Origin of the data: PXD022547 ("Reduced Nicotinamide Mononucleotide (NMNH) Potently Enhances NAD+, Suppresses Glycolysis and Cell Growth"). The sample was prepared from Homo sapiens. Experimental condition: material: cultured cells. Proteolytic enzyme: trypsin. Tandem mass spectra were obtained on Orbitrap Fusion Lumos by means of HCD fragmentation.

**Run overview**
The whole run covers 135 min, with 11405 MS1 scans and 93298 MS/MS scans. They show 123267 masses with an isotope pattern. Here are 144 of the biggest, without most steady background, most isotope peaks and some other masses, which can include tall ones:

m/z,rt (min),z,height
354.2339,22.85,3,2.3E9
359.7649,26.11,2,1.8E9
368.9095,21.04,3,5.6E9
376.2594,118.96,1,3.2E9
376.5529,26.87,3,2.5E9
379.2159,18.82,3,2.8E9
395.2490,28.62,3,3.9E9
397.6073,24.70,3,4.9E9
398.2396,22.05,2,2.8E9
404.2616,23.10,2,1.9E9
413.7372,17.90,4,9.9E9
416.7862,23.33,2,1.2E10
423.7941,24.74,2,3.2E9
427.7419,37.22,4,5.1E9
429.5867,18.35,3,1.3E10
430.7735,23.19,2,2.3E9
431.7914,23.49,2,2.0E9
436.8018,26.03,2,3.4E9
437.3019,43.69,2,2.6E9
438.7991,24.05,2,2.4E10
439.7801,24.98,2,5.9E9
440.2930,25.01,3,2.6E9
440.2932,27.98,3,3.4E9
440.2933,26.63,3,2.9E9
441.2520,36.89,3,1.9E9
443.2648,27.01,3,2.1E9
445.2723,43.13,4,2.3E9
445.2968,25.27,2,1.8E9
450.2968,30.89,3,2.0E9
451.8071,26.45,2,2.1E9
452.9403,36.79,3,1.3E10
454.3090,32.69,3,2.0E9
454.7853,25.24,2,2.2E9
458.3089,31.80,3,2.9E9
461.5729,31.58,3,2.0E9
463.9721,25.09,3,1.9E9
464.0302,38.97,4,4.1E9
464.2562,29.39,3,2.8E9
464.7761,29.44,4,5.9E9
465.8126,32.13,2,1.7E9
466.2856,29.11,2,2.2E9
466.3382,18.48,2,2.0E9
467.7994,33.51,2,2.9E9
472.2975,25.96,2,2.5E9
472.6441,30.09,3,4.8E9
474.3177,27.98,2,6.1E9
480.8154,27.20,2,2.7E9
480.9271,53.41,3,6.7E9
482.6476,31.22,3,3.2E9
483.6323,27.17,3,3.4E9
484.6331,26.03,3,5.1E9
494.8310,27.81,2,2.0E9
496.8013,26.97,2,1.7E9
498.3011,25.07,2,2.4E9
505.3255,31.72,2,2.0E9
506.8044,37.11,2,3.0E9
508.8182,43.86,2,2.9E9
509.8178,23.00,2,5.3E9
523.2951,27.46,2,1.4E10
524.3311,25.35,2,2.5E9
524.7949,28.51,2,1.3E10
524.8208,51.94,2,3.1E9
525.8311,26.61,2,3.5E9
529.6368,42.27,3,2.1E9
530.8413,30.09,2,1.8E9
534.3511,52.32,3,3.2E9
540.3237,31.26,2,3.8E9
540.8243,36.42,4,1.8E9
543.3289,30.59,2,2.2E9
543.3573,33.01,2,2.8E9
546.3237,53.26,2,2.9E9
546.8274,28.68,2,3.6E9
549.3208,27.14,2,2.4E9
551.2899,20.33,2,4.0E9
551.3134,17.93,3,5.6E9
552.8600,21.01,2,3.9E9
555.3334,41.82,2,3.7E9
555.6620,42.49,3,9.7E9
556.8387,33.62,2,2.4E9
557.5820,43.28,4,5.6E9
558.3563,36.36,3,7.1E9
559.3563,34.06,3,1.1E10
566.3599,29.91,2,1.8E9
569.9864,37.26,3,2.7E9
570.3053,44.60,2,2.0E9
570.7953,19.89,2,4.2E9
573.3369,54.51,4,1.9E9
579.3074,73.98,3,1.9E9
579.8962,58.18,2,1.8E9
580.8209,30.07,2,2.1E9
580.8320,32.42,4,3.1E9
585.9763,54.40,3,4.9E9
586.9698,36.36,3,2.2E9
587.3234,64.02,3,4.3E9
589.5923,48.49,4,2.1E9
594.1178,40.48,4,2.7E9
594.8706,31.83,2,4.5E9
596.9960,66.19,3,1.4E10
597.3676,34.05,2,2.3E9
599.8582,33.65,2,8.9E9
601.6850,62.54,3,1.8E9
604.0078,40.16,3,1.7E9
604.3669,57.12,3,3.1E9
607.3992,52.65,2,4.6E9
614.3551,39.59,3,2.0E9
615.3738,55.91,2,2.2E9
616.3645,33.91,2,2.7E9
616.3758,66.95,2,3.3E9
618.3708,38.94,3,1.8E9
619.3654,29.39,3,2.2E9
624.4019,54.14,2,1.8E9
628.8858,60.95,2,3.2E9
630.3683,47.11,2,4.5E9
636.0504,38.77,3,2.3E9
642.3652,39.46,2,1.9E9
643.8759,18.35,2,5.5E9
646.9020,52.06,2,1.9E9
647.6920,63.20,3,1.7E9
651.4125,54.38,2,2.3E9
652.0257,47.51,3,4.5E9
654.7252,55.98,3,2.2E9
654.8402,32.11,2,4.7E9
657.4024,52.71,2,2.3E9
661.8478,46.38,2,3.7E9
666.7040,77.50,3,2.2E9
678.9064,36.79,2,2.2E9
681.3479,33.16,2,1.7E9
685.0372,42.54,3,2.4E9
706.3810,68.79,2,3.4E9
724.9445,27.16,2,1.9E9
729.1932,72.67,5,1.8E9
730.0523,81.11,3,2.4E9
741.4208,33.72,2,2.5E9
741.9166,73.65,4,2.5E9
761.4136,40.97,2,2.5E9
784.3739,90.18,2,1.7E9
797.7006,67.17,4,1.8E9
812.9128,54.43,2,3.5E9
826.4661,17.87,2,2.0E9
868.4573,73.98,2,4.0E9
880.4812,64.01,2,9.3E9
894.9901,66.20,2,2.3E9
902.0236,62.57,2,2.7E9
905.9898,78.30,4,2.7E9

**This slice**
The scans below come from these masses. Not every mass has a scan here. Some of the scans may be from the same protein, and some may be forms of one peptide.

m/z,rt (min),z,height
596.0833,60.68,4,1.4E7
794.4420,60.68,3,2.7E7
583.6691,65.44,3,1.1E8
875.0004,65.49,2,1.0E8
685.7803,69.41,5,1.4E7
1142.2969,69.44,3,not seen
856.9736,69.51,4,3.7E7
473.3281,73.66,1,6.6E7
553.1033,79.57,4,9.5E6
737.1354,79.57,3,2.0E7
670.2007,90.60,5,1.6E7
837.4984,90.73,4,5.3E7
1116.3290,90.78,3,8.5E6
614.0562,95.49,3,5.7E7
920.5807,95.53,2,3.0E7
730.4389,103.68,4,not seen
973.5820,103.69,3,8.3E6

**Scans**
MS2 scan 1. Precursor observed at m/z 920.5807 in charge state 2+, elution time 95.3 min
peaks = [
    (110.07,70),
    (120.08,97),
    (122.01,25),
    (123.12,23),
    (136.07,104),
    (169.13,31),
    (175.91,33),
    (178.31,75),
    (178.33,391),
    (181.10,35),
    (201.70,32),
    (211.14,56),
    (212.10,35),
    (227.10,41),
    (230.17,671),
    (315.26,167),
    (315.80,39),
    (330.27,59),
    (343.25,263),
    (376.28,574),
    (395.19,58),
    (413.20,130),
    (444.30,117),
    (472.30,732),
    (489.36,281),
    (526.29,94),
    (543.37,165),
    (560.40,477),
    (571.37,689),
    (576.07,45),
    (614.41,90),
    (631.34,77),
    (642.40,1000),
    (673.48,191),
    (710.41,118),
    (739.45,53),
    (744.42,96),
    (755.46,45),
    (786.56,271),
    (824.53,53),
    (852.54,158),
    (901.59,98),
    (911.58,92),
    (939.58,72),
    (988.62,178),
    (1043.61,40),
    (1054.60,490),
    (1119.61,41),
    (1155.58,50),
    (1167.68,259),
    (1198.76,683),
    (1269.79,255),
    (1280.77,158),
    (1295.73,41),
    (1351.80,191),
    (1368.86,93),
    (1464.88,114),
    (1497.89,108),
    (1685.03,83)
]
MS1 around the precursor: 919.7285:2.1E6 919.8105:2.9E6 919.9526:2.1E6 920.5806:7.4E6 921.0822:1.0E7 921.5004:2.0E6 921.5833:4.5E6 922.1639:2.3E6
Assignments: 376.28 (y1), 489.36 (y2), 560.40 (y3), 673.48 (y4), 786.56 (y5), 901.59 (y6), 988.62 (y7), 1198.76 (y9), 1269.79 (y10), 1368.86 (y11), 1497.89 (y12), 343.25 (b1), 472.30 (b2), 571.37 (b3), 642.40 (b4), 739.45 (b5), 852.54 (b6), 939.58 (b7), 1054.60 (b8), 1167.68 (b9), 1280.77 (b10), 1351.80 (b11), 1464.88 (b12), 315.26 (a1), 444.30 (a2), 543.37 (a3), 614.41 (a4), 911.58 (p-H2O++), 211.14 (internal PI), 413.20 (internal PISD), 526.29 (internal PISDI), 230.17 (intact tag)
Putative peptide: (+229.16)-LEVAPISDIIAIK(+229.16) (confident, 99%)
Source protein: Electron transfer flavoprotein subunit alpha, mitochondrial (ETFA, P13804)

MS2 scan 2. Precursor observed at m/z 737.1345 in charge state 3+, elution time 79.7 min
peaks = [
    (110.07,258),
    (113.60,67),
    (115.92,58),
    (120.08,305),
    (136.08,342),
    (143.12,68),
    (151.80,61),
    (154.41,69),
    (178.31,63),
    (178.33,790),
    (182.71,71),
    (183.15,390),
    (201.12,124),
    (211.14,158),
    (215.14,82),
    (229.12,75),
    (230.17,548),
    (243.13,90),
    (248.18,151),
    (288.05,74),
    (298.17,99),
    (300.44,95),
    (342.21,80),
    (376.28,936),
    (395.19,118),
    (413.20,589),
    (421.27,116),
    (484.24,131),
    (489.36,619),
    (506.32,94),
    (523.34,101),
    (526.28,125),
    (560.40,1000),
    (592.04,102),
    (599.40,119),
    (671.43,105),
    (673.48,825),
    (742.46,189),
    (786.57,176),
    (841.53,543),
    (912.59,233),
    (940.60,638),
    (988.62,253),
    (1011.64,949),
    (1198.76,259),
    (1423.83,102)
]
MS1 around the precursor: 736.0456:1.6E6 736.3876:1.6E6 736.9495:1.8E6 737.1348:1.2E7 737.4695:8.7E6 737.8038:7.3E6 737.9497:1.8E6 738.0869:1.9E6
Compared with scan 1, the neutral mass is about 369.23 Da heavier. Recurring here: that scan's y1, y2, y3, y4, y5, y7 and y9. Shifted by that mass: that scan's b2 to 841.53 (b6 here), b3 to 940.60 (b7 here), b4 to 1011.64 (b8 here), b8 to 1423.83 (b12 here).
Assignments: 376.28 (y1), 489.36 (y2), 560.40 (y3), 673.48 (y4), 786.57 (y5), 988.62 (y7), 1198.76 (y9), 599.40 (b4), 841.53 (b6), 421.27 (b6++), 940.60 (b7), 1011.64 (b8), 1423.83 (b12), 143.12 (a2), 183.15 (internal PI-CO), 201.12 (internal IS), 211.14 (internal PI), 229.12 (internal EV), 298.17 (internal PIS), 413.20 (internal PISD), 671.43 (internal AK(+229.16)LE), 230.17 (intact tag)
Putative peptide: VAAK(+229.16)LEVAPISDIIAIK(+229.16) (confident, 99%)
Source protein: Electron transfer flavoprotein subunit alpha, mitochondrial (ETFA, P13804)

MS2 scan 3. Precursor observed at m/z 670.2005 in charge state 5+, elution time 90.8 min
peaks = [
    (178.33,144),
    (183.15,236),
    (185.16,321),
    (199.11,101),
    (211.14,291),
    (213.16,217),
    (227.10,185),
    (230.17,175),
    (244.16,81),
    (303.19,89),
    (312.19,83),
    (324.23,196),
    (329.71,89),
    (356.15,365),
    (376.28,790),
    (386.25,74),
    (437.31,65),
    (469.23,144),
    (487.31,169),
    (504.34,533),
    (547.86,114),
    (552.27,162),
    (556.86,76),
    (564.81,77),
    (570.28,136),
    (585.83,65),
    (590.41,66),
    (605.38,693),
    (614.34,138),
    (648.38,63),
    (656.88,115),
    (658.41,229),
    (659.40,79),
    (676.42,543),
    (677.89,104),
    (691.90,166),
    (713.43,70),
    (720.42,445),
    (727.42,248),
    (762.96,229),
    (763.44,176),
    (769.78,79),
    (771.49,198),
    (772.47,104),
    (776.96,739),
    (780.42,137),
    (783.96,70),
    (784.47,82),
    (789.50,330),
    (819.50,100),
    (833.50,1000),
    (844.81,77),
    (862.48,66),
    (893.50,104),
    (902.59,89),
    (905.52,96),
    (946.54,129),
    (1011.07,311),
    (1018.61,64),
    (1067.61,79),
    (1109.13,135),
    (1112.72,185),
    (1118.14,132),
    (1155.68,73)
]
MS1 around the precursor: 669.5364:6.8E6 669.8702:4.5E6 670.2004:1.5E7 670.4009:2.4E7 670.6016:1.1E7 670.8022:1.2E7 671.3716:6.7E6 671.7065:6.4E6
Assignments: 376.28 (y1), 504.34 (y2), 605.38 (y3), 303.19 (y3++), 676.42 (y4), 789.50 (y5), 902.59 (y6), 1112.72 (y8), 556.86 (y8++), 213.16 (b2), 648.38 (b6), 862.48 (b8), 691.90 (b10++), 720.42 (b11++), 776.96 (b12++), 833.50 (b13++), 946.54 (b15++), 1011.07 (b16++), 1067.61 (b17++), 1118.14 (b18++), 487.31 (y2-NH3), 244.16 (y2-NH3++), 658.41 (y4-H2O), 329.71 (y4-H2O++), 771.49 (y5-H2O), 772.47 (y5-NH3), 386.25 (y5-H2O++), 547.86 (y8-H2O++), 783.96 (y12-H2O++), 784.47 (y12-NH3++), 1109.13 (b18-H2O++), 185.16 (a2), 183.15 (internal LP-CO), 199.11 (internal TP), 211.14 (internal LP), 227.10 (internal PE), 312.19 (internal LTP), 324.23 (internal LLP), 356.15 (internal PEE), 437.31 (internal PLIL), 469.23 (internal LPEE), 570.28 (internal PEELT), 230.17 (intact tag)
Putative peptide: VLVAQHDVYK(+229.16)GLLPEELTPLILATQK(+229.16) (confident, 99%)
Source protein: Electron transfer flavoprotein subunit alpha, mitochondrial (ETFA, P13804)

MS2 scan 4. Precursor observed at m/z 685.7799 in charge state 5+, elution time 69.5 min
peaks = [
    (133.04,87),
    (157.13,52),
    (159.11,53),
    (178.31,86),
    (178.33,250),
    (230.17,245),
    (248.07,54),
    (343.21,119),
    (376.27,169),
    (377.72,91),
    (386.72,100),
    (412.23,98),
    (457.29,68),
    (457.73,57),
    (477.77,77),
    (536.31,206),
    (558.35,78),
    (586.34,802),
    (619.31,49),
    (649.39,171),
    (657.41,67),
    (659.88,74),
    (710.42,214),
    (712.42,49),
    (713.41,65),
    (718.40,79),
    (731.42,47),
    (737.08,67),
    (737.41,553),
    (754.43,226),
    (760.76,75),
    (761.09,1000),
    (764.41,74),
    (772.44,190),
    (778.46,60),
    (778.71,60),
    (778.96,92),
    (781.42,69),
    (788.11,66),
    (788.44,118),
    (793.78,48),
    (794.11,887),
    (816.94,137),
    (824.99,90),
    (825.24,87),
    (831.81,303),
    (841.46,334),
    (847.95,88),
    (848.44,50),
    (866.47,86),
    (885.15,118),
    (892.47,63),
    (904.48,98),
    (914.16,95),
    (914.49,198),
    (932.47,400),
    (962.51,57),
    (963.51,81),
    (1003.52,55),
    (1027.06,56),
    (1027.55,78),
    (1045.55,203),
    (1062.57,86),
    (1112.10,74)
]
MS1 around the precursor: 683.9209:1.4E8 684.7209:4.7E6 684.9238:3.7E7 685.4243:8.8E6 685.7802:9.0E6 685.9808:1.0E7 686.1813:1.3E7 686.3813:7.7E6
Assignments: 376.27 (y1), 536.31 (y2), 649.39 (y3), 764.41 (y4), 892.47 (y5), 963.51 (y6), 1062.57 (y7), 710.42 (y8++), 847.95 (y10++), 718.40 (y12+++), 737.41 (y13+++), 761.09 (y14+++), 794.11 (y15+++), 831.81 (y16+++), 885.15 (y17+++), 914.16 (y18+++), 457.29 (b3), 586.34 (b4), 772.44 (b6), 932.47 (b7), 1045.55 (b8), 1003.52 (b15++), 788.44 (b16+++), 754.43 (b6-H2O), 1027.55 (b8-H2O), 558.35 (a4), 904.48 (a7), 248.07 (internal SC(+57.02)), 133.04 (immonium C(cam)), 230.17 (intact tag)
Putative peptide: (+229.16)-LGGEVSC(+57.02)LVAGTK(+229.16)C(+57.02)DK(+229.16)VAQDLC(+57.02)K(+229.16) (confident, 99%)
Source protein: Electron transfer flavoprotein subunit alpha, mitochondrial (ETFA, P13804)

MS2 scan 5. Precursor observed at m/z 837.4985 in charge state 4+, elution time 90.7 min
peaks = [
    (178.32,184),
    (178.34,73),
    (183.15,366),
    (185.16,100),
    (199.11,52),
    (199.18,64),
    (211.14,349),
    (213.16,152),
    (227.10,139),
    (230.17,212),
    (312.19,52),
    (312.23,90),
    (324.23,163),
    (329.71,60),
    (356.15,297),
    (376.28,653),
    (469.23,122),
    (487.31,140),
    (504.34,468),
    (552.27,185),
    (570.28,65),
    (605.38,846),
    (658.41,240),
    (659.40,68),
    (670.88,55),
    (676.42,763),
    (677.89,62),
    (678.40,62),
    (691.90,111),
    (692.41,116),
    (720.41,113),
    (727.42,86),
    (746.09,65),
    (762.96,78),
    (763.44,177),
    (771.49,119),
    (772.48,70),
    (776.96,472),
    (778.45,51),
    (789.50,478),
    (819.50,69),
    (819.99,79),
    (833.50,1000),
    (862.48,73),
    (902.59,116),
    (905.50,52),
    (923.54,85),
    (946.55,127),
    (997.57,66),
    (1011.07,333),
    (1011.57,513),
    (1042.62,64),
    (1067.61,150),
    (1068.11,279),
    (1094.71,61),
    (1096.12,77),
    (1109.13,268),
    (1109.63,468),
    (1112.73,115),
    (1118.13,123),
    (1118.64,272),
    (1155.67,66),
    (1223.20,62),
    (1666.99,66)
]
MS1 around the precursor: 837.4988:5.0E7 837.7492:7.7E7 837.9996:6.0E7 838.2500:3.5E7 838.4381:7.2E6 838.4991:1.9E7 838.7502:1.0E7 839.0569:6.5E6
The same neutral mass as scan 3, in a different charge state and at about the same time. Recurring here: scan 3's b18++, y1, y2, y3, y4, y5, y6 and y8.
Assignments: 376.28 (y1), 504.34 (y2), 605.38 (y3), 676.42 (y4), 789.50 (y5), 902.59 (y6), 1112.73 (y8), 213.16 (b2), 312.23 (b3), 862.48 (b8), 691.90 (b10++), 720.41 (b11++), 776.96 (b12++), 833.50 (b13++), 946.55 (b15++), 1011.07 (b16++), 1067.61 (b17++), 1118.13 (b18++), 1223.20 (b20++), 487.31 (y2-NH3), 658.41 (y4-H2O), 329.71 (y4-H2O++), 771.49 (y5-H2O), 772.48 (y5-NH3), 1094.71 (y8-H2O), 1109.13 (b18-H2O++), 1109.63 (b18-NH3++), 185.16 (a2), 183.15 (internal LP-CO), 199.11 (internal TP), 211.14 (internal LP), 227.10 (internal PE), 312.19 (internal LTP), 324.23 (internal LLP), 356.15 (internal PEE), 469.23 (internal LPEE), 570.28 (internal PEELT), 230.17 (intact tag), 692.41 (b10++ isotope), 1011.57 (b16++ isotope), 1068.11 (b17++ isotope), 1118.64 (b18++ isotope)
Putative peptide: VLVAQHDVYK(+229.16)GLLPEELTPLILATQK(+229.16) (confident, 99%)
Source protein: Electron transfer flavoprotein subunit alpha, mitochondrial (ETFA, P13804)

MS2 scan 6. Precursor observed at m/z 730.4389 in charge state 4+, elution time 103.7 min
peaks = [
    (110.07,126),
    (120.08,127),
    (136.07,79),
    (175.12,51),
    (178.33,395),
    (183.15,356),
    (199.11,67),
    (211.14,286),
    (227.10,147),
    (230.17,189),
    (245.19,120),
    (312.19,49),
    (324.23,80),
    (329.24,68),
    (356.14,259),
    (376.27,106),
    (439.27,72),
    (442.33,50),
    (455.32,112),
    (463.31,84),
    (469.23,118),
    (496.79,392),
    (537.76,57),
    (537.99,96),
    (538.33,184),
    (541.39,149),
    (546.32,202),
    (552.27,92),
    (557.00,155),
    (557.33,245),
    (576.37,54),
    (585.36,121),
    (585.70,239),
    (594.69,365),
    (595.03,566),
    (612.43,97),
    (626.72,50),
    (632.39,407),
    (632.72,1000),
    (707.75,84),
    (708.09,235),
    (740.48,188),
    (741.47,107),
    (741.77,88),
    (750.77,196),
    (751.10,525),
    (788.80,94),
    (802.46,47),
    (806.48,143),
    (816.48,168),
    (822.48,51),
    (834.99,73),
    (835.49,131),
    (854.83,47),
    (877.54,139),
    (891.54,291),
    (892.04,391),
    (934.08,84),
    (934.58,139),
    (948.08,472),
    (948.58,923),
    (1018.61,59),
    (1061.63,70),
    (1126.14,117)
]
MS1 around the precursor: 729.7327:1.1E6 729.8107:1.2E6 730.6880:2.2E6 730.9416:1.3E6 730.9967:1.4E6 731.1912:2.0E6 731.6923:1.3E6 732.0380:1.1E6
Assignments: 245.19 (y2), 455.32 (y4), 329.24 (b1), 442.33 (b2), 541.39 (b3), 612.43 (b4), 740.48 (b5), 877.54 (b6), 439.27 (b6++), 496.79 (b7++), 546.32 (b8++), 806.48 (b10++), 537.99 (b10+++), 834.99 (b11++), 557.00 (b11+++), 891.54 (b12++), 594.69 (b12+++), 948.08 (b13++), 632.39 (b13+++), 707.75 (b15+++), 750.77 (b16+++), 312.19 (internal LTP), 324.23 (internal LLP), 356.14 (internal PEE), 469.23 (internal LPEE), 110.07 (immonium H), 136.07 (immonium Y), 230.17 (intact tag), 538.33 (b10+++ isotope), 557.33 (b11+++ isotope), 595.03 (b12+++ isotope), 835.49 (b11++ isotope), 892.04 (b12++ isotope), 948.58 (b13++ isotope)
Putative peptide: (+229.16)-VLVAQHDVYK(+229.16)GLLPEELTPLIL (confident, 99%)
Source protein: Electron transfer flavoprotein subunit alpha, mitochondrial (ETFA, P13804)

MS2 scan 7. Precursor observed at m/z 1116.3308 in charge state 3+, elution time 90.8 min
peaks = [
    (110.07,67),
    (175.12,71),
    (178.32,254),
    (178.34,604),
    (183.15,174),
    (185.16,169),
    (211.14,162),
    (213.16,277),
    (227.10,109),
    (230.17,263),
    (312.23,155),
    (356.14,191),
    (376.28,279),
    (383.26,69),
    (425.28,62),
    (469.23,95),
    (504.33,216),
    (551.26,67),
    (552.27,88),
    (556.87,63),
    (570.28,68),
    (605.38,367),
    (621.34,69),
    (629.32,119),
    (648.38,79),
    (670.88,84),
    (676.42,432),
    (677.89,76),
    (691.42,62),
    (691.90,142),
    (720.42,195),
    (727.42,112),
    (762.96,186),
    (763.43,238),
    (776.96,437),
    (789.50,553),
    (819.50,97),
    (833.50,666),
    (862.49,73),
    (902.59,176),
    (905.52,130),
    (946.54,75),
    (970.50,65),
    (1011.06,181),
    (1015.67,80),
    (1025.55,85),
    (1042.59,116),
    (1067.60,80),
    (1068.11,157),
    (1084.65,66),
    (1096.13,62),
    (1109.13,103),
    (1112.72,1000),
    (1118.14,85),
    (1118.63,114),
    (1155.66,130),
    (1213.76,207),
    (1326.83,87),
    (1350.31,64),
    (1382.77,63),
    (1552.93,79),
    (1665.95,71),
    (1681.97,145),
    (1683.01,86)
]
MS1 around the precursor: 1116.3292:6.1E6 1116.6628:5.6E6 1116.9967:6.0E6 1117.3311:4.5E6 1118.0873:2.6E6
Same neutral mass as scan 3, at another charge and at about the same time. Shared peaks include scan 3's y1, y2, y3, y4, y5, y6, y8 and y8++.
Assignments: 376.28 (y1), 504.33 (y2), 605.38 (y3), 676.42 (y4), 789.50 (y5), 902.59 (y6), 1015.67 (y7), 1112.72 (y8), 556.87 (y8++), 1213.76 (y9), 1326.83 (y10), 1681.97 (y13), 1350.31 (y20++), 213.16 (b2), 312.23 (b3), 383.26 (b4), 648.38 (b6), 862.49 (b8), 1025.55 (b9), 1382.77 (b10), 691.90 (b10++), 720.42 (b11++), 1552.93 (b12), 776.96 (b12++), 833.50 (b13++), 946.54 (b15++), 1011.06 (b16++), 1067.60 (b17++), 1118.14 (b18++), 1109.13 (b18-H2O++), 185.16 (a2), 183.15 (internal LP-CO), 211.14 (internal LP), 227.10 (internal PE), 356.14 (internal PEE), 425.28 (internal LTPL), 469.23 (internal LPEE), 570.28 (internal PEELT), 110.07 (immonium H), 230.17 (intact tag), 1068.11 (b17++ isotope)
Putative peptide: VLVAQHDVYK(+229.16)GLLPEELTPLILATQK(+229.16) (confident, 99%)
Source protein: Electron transfer flavoprotein subunit alpha, mitochondrial (ETFA, P13804)

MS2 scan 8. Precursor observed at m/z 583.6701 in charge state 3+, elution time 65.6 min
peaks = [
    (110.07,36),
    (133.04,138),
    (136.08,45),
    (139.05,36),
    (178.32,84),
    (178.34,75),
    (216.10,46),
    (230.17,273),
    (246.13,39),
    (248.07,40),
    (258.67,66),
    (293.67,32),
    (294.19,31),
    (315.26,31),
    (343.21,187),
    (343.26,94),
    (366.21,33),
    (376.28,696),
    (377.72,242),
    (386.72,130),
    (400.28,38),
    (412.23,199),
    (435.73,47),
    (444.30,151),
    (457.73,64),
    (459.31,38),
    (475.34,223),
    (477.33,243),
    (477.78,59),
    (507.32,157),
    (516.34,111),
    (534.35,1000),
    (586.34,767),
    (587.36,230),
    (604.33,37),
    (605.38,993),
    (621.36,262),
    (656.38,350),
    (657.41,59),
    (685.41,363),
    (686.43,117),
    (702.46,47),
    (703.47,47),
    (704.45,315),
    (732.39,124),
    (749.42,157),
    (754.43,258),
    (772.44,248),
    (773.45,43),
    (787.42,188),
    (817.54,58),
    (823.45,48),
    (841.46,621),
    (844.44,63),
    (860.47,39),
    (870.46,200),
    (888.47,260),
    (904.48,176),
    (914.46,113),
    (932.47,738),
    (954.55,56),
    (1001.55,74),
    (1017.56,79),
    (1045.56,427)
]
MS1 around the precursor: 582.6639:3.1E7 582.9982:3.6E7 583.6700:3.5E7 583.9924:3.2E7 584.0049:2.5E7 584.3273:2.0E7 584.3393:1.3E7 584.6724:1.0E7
Relative to scan 4, this peptide measures about 1675.87 Da lighter. The peaks in common include that scan's b4, b6, b7, b8 and y1.
Assignments: 376.28 (y1), 477.33 (y2), 534.35 (y3), 605.38 (y4), 704.45 (y5), 817.54 (y6), 343.26 (b1), 400.28 (b2), 586.34 (b4), 685.41 (b5), 772.44 (b6), 932.47 (b7), 1045.56 (b8), 459.31 (y2-H2O), 516.34 (y3-H2O), 258.67 (y3-H2O++), 294.19 (y4-H2O++), 754.43 (b6-H2O), 914.46 (b7-H2O), 315.26 (a1), 904.48 (a7), 1017.56 (a8), 248.07 (internal SC(+57.02)), 133.04 (immonium C(cam)), 230.17 (intact tag)
Putative peptide: (+229.16)-LGGEVSC(+57.02)LVAGTK(+229.16) (confident, 99%)
Source protein: Electron transfer flavoprotein subunit alpha, mitochondrial (ETFA, P13804)
Further peaks fit a co-eluting peptide: (+229.16)-ITPDMTLQNMK(+229.16), 3+, precursor 583.99. Ions: 444.30 (b2), 507.32 (y2), 621.36 (y3), 656.38 (b4), 749.42 (y4), 787.42 (b5), 888.47 (b6), 1001.55 (b7)

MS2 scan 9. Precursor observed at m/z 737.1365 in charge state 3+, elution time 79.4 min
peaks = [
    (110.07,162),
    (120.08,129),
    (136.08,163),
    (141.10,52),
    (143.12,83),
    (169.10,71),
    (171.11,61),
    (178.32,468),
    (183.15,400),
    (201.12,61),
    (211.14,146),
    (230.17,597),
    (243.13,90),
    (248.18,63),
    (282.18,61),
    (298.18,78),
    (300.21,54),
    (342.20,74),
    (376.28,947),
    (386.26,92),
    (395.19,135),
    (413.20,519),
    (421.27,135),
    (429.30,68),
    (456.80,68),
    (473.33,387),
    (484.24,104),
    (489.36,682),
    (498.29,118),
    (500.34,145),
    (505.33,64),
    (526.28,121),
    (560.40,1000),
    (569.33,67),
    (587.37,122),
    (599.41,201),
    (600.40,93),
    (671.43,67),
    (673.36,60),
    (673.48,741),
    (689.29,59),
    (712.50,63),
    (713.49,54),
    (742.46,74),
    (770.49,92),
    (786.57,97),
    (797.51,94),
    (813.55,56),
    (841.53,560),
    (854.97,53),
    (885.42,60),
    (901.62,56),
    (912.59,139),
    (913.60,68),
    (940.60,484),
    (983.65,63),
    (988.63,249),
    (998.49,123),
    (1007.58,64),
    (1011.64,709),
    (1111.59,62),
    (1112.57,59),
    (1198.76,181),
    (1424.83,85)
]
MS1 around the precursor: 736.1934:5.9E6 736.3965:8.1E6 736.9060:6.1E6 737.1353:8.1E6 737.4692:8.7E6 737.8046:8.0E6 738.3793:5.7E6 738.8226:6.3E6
The same precursor as scan 2 and at about the same time. Recurring here: that scan's b8, y1, y2, y3, y4, y5, y7 and y9.
Assignments: 376.28 (y1), 489.36 (y2), 560.40 (y3), 673.48 (y4), 786.57 (y5), 988.63 (y7), 1198.76 (y9), 171.11 (b2), 599.41 (b4), 300.21 (b4++), 712.50 (b5), 841.53 (b6), 421.27 (b6++), 940.60 (b7), 1011.64 (b8), 143.12 (a2), 983.65 (a8), 141.10 (internal AP-CO), 169.10 (internal AP), 183.15 (internal PI-CO), 201.12 (internal IS), 211.14 (internal PI), 243.13 (internal LE), 282.18 (internal API), 298.18 (internal PIS), 342.20 (internal LEV), 413.20 (internal PISD), 429.30 (internal AK(+229.16)), 500.34 (internal AAK(+229.16)), 526.28 (internal PISDI), 671.43 (internal AK(+229.16)LE), 230.17 (intact tag)
Putative peptide: VAAK(+229.16)LEVAPISDIIAIK(+229.16) (confident, 99%)
Source protein: Electron transfer flavoprotein subunit alpha, mitochondrial (ETFA, P13804)

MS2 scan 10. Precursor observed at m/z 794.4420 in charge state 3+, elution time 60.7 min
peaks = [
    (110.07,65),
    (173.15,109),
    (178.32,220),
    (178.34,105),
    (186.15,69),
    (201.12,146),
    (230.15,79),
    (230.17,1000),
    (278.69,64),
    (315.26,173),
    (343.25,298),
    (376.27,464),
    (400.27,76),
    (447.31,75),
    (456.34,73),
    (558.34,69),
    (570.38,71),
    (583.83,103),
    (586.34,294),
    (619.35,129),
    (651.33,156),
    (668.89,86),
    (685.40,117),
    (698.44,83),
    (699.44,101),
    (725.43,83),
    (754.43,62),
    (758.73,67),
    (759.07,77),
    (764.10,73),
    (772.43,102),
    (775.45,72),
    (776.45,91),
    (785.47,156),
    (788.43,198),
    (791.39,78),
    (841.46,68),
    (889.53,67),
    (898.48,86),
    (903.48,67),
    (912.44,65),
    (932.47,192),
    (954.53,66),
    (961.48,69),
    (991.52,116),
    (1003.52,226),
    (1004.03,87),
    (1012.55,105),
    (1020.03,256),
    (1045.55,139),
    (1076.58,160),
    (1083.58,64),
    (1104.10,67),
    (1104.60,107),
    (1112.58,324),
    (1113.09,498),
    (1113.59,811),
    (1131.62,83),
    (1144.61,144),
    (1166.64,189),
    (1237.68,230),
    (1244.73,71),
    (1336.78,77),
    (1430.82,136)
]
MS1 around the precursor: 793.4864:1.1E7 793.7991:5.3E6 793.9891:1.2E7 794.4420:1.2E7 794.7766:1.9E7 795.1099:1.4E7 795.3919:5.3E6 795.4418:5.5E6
Against scan 8, this peptide measures about 632.32 Da heavier. Shared peaks include that scan's b1, b2, b4, b5, b6, b7, b8 and y1. Shifted by that mass: scan 8's y3 to 1166.64 (y6 here), y4 to 1237.68 (y7 here), y5 to 1336.78 (y8 here).
Assignments: 376.27 (y1), 651.33 (y3), 1166.64 (y6), 583.83 (y6++), 1237.68 (y7), 619.35 (y7++), 1336.78 (y8), 668.89 (y8++), 725.43 (y9++), 898.48 (y12++), 991.52 (y14++), 1020.03 (y15++), 343.25 (b1), 400.27 (b2), 586.34 (b4), 685.40 (b5), 772.43 (b6), 932.47 (b7), 1045.55 (b8), 1144.61 (b9), 1003.52 (b15++), 754.43 (b6-H2O), 315.26 (a1), 558.34 (a4), 788.43 (p-H2O+++), 230.17 (intact tag)
Putative peptide: (+229.16)-LGGEVSC(+57.02)LVAGTK(+229.16)C(+57.02)DK(+229.16) (confident, 99%)
Source protein: Electron transfer flavoprotein subunit alpha, mitochondrial (ETFA, P13804)

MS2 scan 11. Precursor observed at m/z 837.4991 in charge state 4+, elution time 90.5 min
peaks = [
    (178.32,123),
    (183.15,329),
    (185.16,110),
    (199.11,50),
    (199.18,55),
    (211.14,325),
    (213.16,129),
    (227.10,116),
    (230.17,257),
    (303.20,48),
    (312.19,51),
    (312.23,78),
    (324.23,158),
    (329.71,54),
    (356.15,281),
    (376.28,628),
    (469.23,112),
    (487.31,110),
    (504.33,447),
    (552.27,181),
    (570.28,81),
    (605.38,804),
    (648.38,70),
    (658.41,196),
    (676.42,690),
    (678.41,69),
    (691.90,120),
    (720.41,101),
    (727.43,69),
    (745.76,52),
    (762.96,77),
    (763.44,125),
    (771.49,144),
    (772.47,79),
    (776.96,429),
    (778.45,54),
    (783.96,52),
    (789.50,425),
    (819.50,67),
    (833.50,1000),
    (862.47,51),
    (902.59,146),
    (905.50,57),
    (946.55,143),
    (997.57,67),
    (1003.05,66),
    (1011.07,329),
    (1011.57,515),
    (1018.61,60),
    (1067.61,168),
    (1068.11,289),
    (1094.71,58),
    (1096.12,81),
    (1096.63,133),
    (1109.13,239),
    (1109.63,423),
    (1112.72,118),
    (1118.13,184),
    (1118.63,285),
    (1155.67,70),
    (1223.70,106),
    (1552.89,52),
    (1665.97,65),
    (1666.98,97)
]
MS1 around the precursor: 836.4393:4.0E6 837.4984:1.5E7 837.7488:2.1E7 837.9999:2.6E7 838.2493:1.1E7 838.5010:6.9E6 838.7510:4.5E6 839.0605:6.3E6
Same neutral mass as scan 3, in a different charge state and at about the same time. The peaks in common include scan 3's y1, y2, y3, y3++, y4, y5, y6 and y8.
Assignments: 376.28 (y1), 504.33 (y2), 605.38 (y3), 303.20 (y3++), 676.42 (y4), 789.50 (y5), 902.59 (y6), 1112.72 (y8), 213.16 (b2), 312.23 (b3), 648.38 (b6), 862.47 (b8), 691.90 (b10++), 720.41 (b11++), 1552.89 (b12), 776.96 (b12++), 833.50 (b13++), 946.55 (b15++), 1011.07 (b16++), 1067.61 (b17++), 1118.13 (b18++), 745.76 (b18+++), 487.31 (y2-NH3), 658.41 (y4-H2O), 329.71 (y4-H2O++), 771.49 (y5-H2O), 772.47 (y5-NH3), 1094.71 (y8-H2O), 1109.13 (b18-H2O++), 1109.63 (b18-NH3++), 185.16 (a2), 183.15 (internal LP-CO), 199.11 (internal TP), 211.14 (internal LP), 227.10 (internal PE), 312.19 (internal LTP), 324.23 (internal LLP), 356.15 (internal PEE), 469.23 (internal LPEE), 570.28 (internal PEELT), 230.17 (intact tag), 1011.57 (b16++ isotope), 1068.11 (b17++ isotope), 1118.63 (b18++ isotope)
Putative peptide: VLVAQHDVYK(+229.16)GLLPEELTPLILATQK(+229.16) (confident, 99%)
Source protein: Electron transfer flavoprotein subunit alpha, mitochondrial (ETFA, P13804)

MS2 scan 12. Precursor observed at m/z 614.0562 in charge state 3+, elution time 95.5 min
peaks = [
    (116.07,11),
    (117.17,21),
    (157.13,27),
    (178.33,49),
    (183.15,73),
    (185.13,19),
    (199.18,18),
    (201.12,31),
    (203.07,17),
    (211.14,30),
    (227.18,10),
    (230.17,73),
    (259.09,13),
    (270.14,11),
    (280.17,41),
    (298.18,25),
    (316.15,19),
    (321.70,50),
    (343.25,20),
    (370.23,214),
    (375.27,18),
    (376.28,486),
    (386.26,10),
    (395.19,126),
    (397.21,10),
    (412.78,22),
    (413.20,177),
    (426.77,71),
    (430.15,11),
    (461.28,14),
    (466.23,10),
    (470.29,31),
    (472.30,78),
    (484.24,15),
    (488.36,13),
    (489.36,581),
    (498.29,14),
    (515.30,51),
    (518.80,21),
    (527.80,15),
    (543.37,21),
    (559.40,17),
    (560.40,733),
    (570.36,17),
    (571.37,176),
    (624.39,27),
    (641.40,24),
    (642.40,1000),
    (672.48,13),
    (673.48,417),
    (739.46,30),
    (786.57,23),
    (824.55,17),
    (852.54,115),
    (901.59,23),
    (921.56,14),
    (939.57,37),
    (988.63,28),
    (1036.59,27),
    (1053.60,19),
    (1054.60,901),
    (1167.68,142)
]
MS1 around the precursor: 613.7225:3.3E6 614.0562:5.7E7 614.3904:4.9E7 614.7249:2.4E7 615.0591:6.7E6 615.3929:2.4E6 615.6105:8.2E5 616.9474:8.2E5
The same neutral mass as scan 1, in a different charge state and at about the same time. The peaks in common include that scan's b9, y1, y2, y3, y4, y5, y6 and y7.
Assignments: 376.28 (y1), 489.36 (y2), 560.40 (y3), 673.48 (y4), 786.57 (y5), 901.59 (y6), 988.63 (y7), 343.25 (b1), 472.30 (b2), 571.37 (b3), 642.40 (b4), 739.46 (b5), 852.54 (b6), 939.57 (b7), 1054.60 (b8), 1167.68 (b9), 624.39 (b4-H2O), 921.56 (b7-H2O), 1036.59 (b8-H2O), 543.37 (a3), 824.55 (a6), 157.13 (internal IA-CO), 183.15 (internal PI-CO), 185.13 (internal IA), 199.18 (internal II-CO), 201.12 (internal IS), 203.07 (internal SD), 211.14 (internal PI), 227.18 (internal II), 280.17 (internal PIS-H2O), 298.18 (internal PIS), 316.15 (internal ISD), 397.21 (internal EVAP), 413.20 (internal PISD), 230.17 (intact tag)
Putative peptide: (+229.16)-LEVAPISDIIAIK(+229.16) (confident, 99%)
Source protein: Electron transfer flavoprotein subunit alpha, mitochondrial (ETFA, P13804)

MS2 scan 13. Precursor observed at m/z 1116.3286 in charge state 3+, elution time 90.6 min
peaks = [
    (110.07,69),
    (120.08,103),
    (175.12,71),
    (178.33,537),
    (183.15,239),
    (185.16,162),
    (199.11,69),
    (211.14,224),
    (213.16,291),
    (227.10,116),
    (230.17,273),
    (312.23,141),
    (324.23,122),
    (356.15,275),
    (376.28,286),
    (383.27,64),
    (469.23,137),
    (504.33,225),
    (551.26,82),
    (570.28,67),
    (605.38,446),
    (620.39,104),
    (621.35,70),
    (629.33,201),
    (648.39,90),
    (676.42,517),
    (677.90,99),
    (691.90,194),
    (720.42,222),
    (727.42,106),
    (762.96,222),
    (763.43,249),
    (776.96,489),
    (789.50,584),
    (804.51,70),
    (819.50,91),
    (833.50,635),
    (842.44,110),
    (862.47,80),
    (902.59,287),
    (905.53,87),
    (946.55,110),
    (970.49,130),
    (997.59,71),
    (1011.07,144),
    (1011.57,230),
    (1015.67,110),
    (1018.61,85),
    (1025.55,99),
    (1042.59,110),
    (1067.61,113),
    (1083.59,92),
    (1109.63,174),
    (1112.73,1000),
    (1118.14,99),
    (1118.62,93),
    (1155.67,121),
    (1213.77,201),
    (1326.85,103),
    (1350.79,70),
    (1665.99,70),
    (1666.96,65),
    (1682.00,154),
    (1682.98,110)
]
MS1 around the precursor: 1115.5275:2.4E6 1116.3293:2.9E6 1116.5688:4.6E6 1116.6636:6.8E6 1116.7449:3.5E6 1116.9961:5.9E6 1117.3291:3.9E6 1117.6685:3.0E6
Same neutral mass as scan 5, in a different charge state and at about the same time. Recurring here: scan 5's b18++, y1, y2, y3, y4, y5, y6 and y8.
Assignments: 376.28 (y1), 504.33 (y2), 605.38 (y3), 676.42 (y4), 789.50 (y5), 902.59 (y6), 1015.67 (y7), 1112.73 (y8), 1213.77 (y9), 1326.85 (y10), 1682.00 (y13), 213.16 (b2), 312.23 (b3), 383.27 (b4), 648.39 (b6), 862.47 (b8), 1025.55 (b9), 691.90 (b10++), 720.42 (b11++), 776.96 (b12++), 1665.99 (b13), 833.50 (b13++), 946.55 (b15++), 1011.07 (b16++), 1067.61 (b17++), 1118.14 (b18++), 1109.63 (b18-NH3++), 185.16 (a2), 620.39 (a6), 183.15 (internal LP-CO), 199.11 (internal TP), 211.14 (internal LP), 227.10 (internal PE), 324.23 (internal LLP), 356.15 (internal PEE), 469.23 (internal LPEE), 570.28 (internal PEELT), 110.07 (immonium H), 230.17 (intact tag), 1011.57 (b16++ isotope)
Putative peptide: VLVAQHDVYK(+229.16)GLLPEELTPLILATQK(+229.16) (confident, 99%)
Source protein: Electron transfer flavoprotein subunit alpha, mitochondrial (ETFA, P13804)

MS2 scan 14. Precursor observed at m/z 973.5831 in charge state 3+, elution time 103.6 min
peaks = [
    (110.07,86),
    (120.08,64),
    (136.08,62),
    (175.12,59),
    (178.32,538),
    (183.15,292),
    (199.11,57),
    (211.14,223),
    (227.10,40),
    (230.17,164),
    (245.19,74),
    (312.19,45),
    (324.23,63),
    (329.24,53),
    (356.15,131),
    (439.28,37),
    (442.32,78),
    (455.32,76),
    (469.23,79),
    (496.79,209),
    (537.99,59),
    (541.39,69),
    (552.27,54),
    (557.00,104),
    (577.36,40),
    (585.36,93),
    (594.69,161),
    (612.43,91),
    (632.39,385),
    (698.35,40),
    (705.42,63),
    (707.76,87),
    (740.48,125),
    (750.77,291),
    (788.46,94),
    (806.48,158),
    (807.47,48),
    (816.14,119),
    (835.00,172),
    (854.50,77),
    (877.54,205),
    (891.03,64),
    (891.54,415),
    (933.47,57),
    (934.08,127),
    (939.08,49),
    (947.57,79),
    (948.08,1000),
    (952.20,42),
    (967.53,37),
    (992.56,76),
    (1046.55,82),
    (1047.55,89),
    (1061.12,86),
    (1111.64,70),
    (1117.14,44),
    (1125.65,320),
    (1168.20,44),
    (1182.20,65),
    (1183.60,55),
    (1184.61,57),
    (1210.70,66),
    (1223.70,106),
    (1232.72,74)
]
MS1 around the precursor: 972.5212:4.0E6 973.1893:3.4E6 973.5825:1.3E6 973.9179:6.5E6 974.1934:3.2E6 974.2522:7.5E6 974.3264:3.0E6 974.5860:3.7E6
The same neutral mass as scan 6, at another charge and at about the same time. Shared peaks include scan 6's b6++, b7++, b10++, b11++, b12++, b13++, y2 and y4.
Assignments: 245.19 (y2), 455.32 (y4), 329.24 (b1), 442.32 (b2), 541.39 (b3), 612.43 (b4), 740.48 (b5), 877.54 (b6), 439.28 (b6++), 992.56 (b7), 496.79 (b7++), 806.48 (b10++), 835.00 (b11++), 891.54 (b12++), 948.08 (b13++), 1061.12 (b15++), 1125.65 (b16++), 1182.20 (b17++), 1232.72 (b18++), 939.08 (b13-H2O++), 1117.14 (b16-NH3++), 1223.70 (b18-H2O++), 183.15 (internal LP-CO), 199.11 (internal TP), 211.14 (internal LP), 227.10 (internal PE), 312.19 (internal LTP), 324.23 (internal LLP), 356.15 (internal PEE), 469.23 (internal LPEE), 110.07 (immonium H), 136.08 (immonium Y), 230.17 (intact tag)
Putative peptide: (+229.16)-VLVAQHDVYK(+229.16)GLLPEELTPLIL (confident, 99%)
Source protein: Electron transfer flavoprotein subunit alpha, mitochondrial (ETFA, P13804)

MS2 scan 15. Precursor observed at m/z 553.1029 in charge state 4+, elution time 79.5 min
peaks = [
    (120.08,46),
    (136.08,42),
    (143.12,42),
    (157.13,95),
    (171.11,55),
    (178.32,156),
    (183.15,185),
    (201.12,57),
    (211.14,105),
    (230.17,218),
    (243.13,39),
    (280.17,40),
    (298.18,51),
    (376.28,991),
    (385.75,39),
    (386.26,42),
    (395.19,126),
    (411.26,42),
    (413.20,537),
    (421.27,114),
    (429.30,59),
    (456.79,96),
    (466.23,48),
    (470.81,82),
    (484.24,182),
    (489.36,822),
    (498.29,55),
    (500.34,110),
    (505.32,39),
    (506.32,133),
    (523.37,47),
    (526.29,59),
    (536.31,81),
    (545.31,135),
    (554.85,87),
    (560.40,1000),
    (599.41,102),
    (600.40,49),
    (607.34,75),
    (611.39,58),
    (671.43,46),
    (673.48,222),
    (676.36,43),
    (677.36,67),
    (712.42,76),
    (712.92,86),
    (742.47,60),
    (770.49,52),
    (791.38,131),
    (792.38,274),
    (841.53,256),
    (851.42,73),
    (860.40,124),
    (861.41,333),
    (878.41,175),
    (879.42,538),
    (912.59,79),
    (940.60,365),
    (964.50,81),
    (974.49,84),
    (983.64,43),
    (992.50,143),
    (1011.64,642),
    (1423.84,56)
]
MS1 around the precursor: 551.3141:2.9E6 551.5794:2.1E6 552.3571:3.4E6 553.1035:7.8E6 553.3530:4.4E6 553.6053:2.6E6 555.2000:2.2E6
The same neutral mass as scan 2, at another charge and at about the same time. Recurring here: that scan's b6++, b7, b8, b12, y1, y2, y3 and y4.
Assignments: 376.28 (y1), 489.36 (y2), 560.40 (y3), 673.48 (y4), 171.11 (b2), 599.41 (b4), 841.53 (b6), 421.27 (b6++), 940.60 (b7), 470.81 (b7++), 1011.64 (b8), 506.32 (b8++), 554.85 (b9++), 611.39 (b10++), 1423.84 (b12), 712.42 (b12++), 143.12 (a2), 183.15 (internal PI-CO), 201.12 (internal IS), 211.14 (internal PI), 243.13 (internal LE), 280.17 (internal PIS-H2O), 298.18 (internal PIS), 413.20 (internal PISD), 429.30 (internal AK(+229.16)), 500.34 (internal AAK(+229.16)), 526.29 (internal PISDI), 671.43 (internal AK(+229.16)LE), 230.17 (intact tag), 712.92 (b12++ isotope)
Putative peptide: VAAK(+229.16)LEVAPISDIIAIK(+229.16) (confident, 99%)
Source protein: Electron transfer flavoprotein subunit alpha, mitochondrial (ETFA, P13804)

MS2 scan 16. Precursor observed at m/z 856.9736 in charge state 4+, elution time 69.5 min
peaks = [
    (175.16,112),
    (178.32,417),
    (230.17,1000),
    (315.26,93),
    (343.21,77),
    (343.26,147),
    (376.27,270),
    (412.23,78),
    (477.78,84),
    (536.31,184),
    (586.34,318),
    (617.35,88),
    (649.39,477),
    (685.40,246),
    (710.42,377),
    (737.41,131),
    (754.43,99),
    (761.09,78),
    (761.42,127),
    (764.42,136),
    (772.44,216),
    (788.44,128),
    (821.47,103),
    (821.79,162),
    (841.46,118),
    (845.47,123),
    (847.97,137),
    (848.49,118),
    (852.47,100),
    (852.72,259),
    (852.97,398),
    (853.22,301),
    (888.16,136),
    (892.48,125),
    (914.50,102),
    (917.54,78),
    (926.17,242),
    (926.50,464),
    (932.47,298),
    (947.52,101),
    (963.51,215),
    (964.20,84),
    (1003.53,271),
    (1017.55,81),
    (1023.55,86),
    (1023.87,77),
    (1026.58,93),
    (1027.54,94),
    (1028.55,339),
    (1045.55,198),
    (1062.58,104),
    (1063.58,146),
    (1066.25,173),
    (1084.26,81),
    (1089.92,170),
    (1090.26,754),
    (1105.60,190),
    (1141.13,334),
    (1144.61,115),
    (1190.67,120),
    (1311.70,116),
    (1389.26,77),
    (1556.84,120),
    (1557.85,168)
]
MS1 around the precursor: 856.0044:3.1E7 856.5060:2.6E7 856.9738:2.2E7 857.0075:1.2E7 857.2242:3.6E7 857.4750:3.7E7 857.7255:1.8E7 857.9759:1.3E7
Same neutral mass as scan 4, in a different charge state and at about the same time. Shared peaks include that scan's y3, y4, y5, y6, y7, y8++, y13+++ and y14+++.
Assignments: 376.27 (y1), 536.31 (y2), 649.39 (y3), 764.42 (y4), 892.48 (y5), 963.51 (y6), 1062.58 (y7), 710.42 (y8++), 1026.58 (y11++), 1105.60 (y13++), 737.41 (y13+++), 1141.13 (y14++), 761.09 (y14+++), 1190.67 (y15++), 343.26 (b1), 586.34 (b4), 685.40 (b5), 772.44 (b6), 932.47 (b7), 1045.55 (b8), 1144.61 (b9), 1003.53 (b15++), 788.44 (b16+++), 821.47 (b17+++), 926.17 (b20+++), 754.43 (b6-H2O), 1027.54 (b8-H2O), 315.26 (a1), 852.47 (p-H2O++++), 852.72 (p-NH3++++), 230.17 (intact tag), 761.42 (y14+++ isotope), 852.97 (p-NH3++++ isotope), 853.22 (p-NH3++++ 2nd isotope), 926.50 (b20+++ isotope)
Putative peptide: (+229.16)-LGGEVSC(+57.02)LVAGTK(+229.16)C(+57.02)DK(+229.16)VAQDLC(+57.02)K(+229.16) (confident, 99%)
Source protein: Electron transfer flavoprotein subunit alpha, mitochondrial (ETFA, P13804)

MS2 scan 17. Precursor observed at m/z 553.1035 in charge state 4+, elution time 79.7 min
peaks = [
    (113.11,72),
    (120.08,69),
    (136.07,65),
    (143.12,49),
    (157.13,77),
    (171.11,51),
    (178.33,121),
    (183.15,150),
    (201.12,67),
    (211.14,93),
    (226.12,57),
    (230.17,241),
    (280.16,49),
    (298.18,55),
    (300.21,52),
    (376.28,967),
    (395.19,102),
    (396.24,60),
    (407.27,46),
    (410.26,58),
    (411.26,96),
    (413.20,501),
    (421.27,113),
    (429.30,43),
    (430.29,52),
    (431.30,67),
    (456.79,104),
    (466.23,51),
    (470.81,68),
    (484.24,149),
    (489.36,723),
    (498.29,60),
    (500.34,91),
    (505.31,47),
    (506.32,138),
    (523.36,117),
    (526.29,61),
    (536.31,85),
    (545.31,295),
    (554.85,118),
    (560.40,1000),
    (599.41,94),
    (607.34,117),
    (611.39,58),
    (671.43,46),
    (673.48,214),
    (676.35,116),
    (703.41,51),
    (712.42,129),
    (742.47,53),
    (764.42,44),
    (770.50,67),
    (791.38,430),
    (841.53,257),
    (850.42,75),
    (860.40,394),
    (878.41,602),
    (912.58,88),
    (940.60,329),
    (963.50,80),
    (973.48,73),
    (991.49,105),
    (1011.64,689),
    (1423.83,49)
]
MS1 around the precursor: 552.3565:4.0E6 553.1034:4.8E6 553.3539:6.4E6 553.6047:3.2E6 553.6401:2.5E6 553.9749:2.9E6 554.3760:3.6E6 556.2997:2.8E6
The same precursor as scan 15 and at about the same time. Recurring here: scan 15's b9++, b10++, b12, b12++, y1, y2, y3 and y4.
Assignments: 376.28 (y1), 489.36 (y2), 560.40 (y3), 673.48 (y4), 171.11 (b2), 599.41 (b4), 300.21 (b4++), 841.53 (b6), 421.27 (b6++), 940.60 (b7), 470.81 (b7++), 1011.64 (b8), 506.32 (b8++), 554.85 (b9++), 611.39 (b10++), 1423.83 (b12), 712.42 (b12++), 703.41 (b12-H2O++), 143.12 (a2), 183.15 (internal PI-CO), 201.12 (internal IS), 211.14 (internal PI), 280.16 (internal PIS-H2O), 298.18 (internal PIS), 413.20 (internal PISD), 429.30 (internal AK(+229.16)), 500.34 (internal AAK(+229.16)), 526.29 (internal PISDI), 671.43 (internal AK(+229.16)LE), 230.17 (intact tag)
Putative peptide: VAAK(+229.16)LEVAPISDIIAIK(+229.16) (confident, 99%)
Source protein: Electron transfer flavoprotein subunit alpha, mitochondrial (ETFA, P13804)

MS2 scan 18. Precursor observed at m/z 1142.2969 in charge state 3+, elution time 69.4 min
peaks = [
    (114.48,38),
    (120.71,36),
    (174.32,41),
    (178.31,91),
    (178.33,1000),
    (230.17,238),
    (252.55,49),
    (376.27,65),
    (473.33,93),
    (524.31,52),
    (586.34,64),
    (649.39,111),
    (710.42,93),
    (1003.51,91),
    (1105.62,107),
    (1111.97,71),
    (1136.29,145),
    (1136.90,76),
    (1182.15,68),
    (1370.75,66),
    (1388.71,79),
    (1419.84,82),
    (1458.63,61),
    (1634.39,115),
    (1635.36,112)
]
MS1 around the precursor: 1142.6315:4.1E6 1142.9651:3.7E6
Same neutral mass as scan 16, in a different charge state and at about the same time. The peaks in common include that scan's b4, b15++, y1, y3, y8++ and y13++.
Assignments: 376.27 (y1), 649.39 (y3), 1419.84 (y8), 710.42 (y8++), 1105.62 (y13++), 1370.75 (y18++), 586.34 (b4), 1003.51 (b15++), 1182.15 (b16++), 1136.29 (p-H2O+++), 230.17 (intact tag)
Putative peptide: (+229.16)-LGGEVSC(+57.02)LVAGTK(+229.16)C(+57.02)DK(+229.16)VAQDLC(+57.02)K(+229.16) (probable, 90%)
Source protein: Electron transfer flavoprotein subunit alpha, mitochondrial (ETFA, P13804)

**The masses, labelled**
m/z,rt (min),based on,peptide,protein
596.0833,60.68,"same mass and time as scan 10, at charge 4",(+229.16)-LGGEVSC(+57.02)LVAGTK(+229.16)C(+57.02)DK(+229.16),ETFA
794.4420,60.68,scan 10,(+229.16)-LGGEVSC(+57.02)LVAGTK(+229.16)C(+57.02)DK(+229.16),ETFA
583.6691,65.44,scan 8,(+229.16)-LGGEVSC(+57.02)LVAGTK(+229.16),ETFA
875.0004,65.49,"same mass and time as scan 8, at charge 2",(+229.16)-LGGEVSC(+57.02)LVAGTK(+229.16),ETFA
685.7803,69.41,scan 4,(+229.16)-LGGEVSC(+57.02)LVAGTK(+229.16)C(+57.02)DK(+229.16)VAQDLC(+57.02)K(+229.16),ETFA
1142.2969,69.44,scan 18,(+229.16)-LGGEVSC(+57.02)LVAGTK(+229.16)C(+57.02)DK(+229.16)VAQDLC(+57.02)K(+229.16),ETFA
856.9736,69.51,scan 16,(+229.16)-LGGEVSC(+57.02)LVAGTK(+229.16)C(+57.02)DK(+229.16)VAQDLC(+57.02)K(+229.16),ETFA
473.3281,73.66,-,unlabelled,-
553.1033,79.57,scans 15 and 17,VAAK(+229.16)LEVAPISDIIAIK(+229.16),ETFA
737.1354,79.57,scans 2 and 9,VAAK(+229.16)LEVAPISDIIAIK(+229.16),ETFA
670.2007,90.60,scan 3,VLVAQHDVYK(+229.16)GLLPEELTPLILATQK(+229.16),ETFA
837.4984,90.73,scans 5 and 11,VLVAQHDVYK(+229.16)GLLPEELTPLILATQK(+229.16),ETFA
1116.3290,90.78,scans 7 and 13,VLVAQHDVYK(+229.16)GLLPEELTPLILATQK(+229.16),ETFA
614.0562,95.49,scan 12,(+229.16)-LEVAPISDIIAIK(+229.16),ETFA
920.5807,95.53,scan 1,(+229.16)-LEVAPISDIIAIK(+229.16),ETFA
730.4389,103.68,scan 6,(+229.16)-VLVAQHDVYK(+229.16)GLLPEELTPLIL,ETFA
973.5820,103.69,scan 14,(+229.16)-VLVAQHDVYK(+229.16)GLLPEELTPLIL,ETFA

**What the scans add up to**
- Scans 1, 2, 3, 4, 5, 6, 7, 8, 9, 10, 11, 12, 13, 14, 15, 16, 17 and 18: 7 peptides of Electron transfer flavoprotein subunit alpha, mitochondrial (ETFA, P13804). These scans cover residues 47-69, 76-101 and 123-139 of its 333 residues.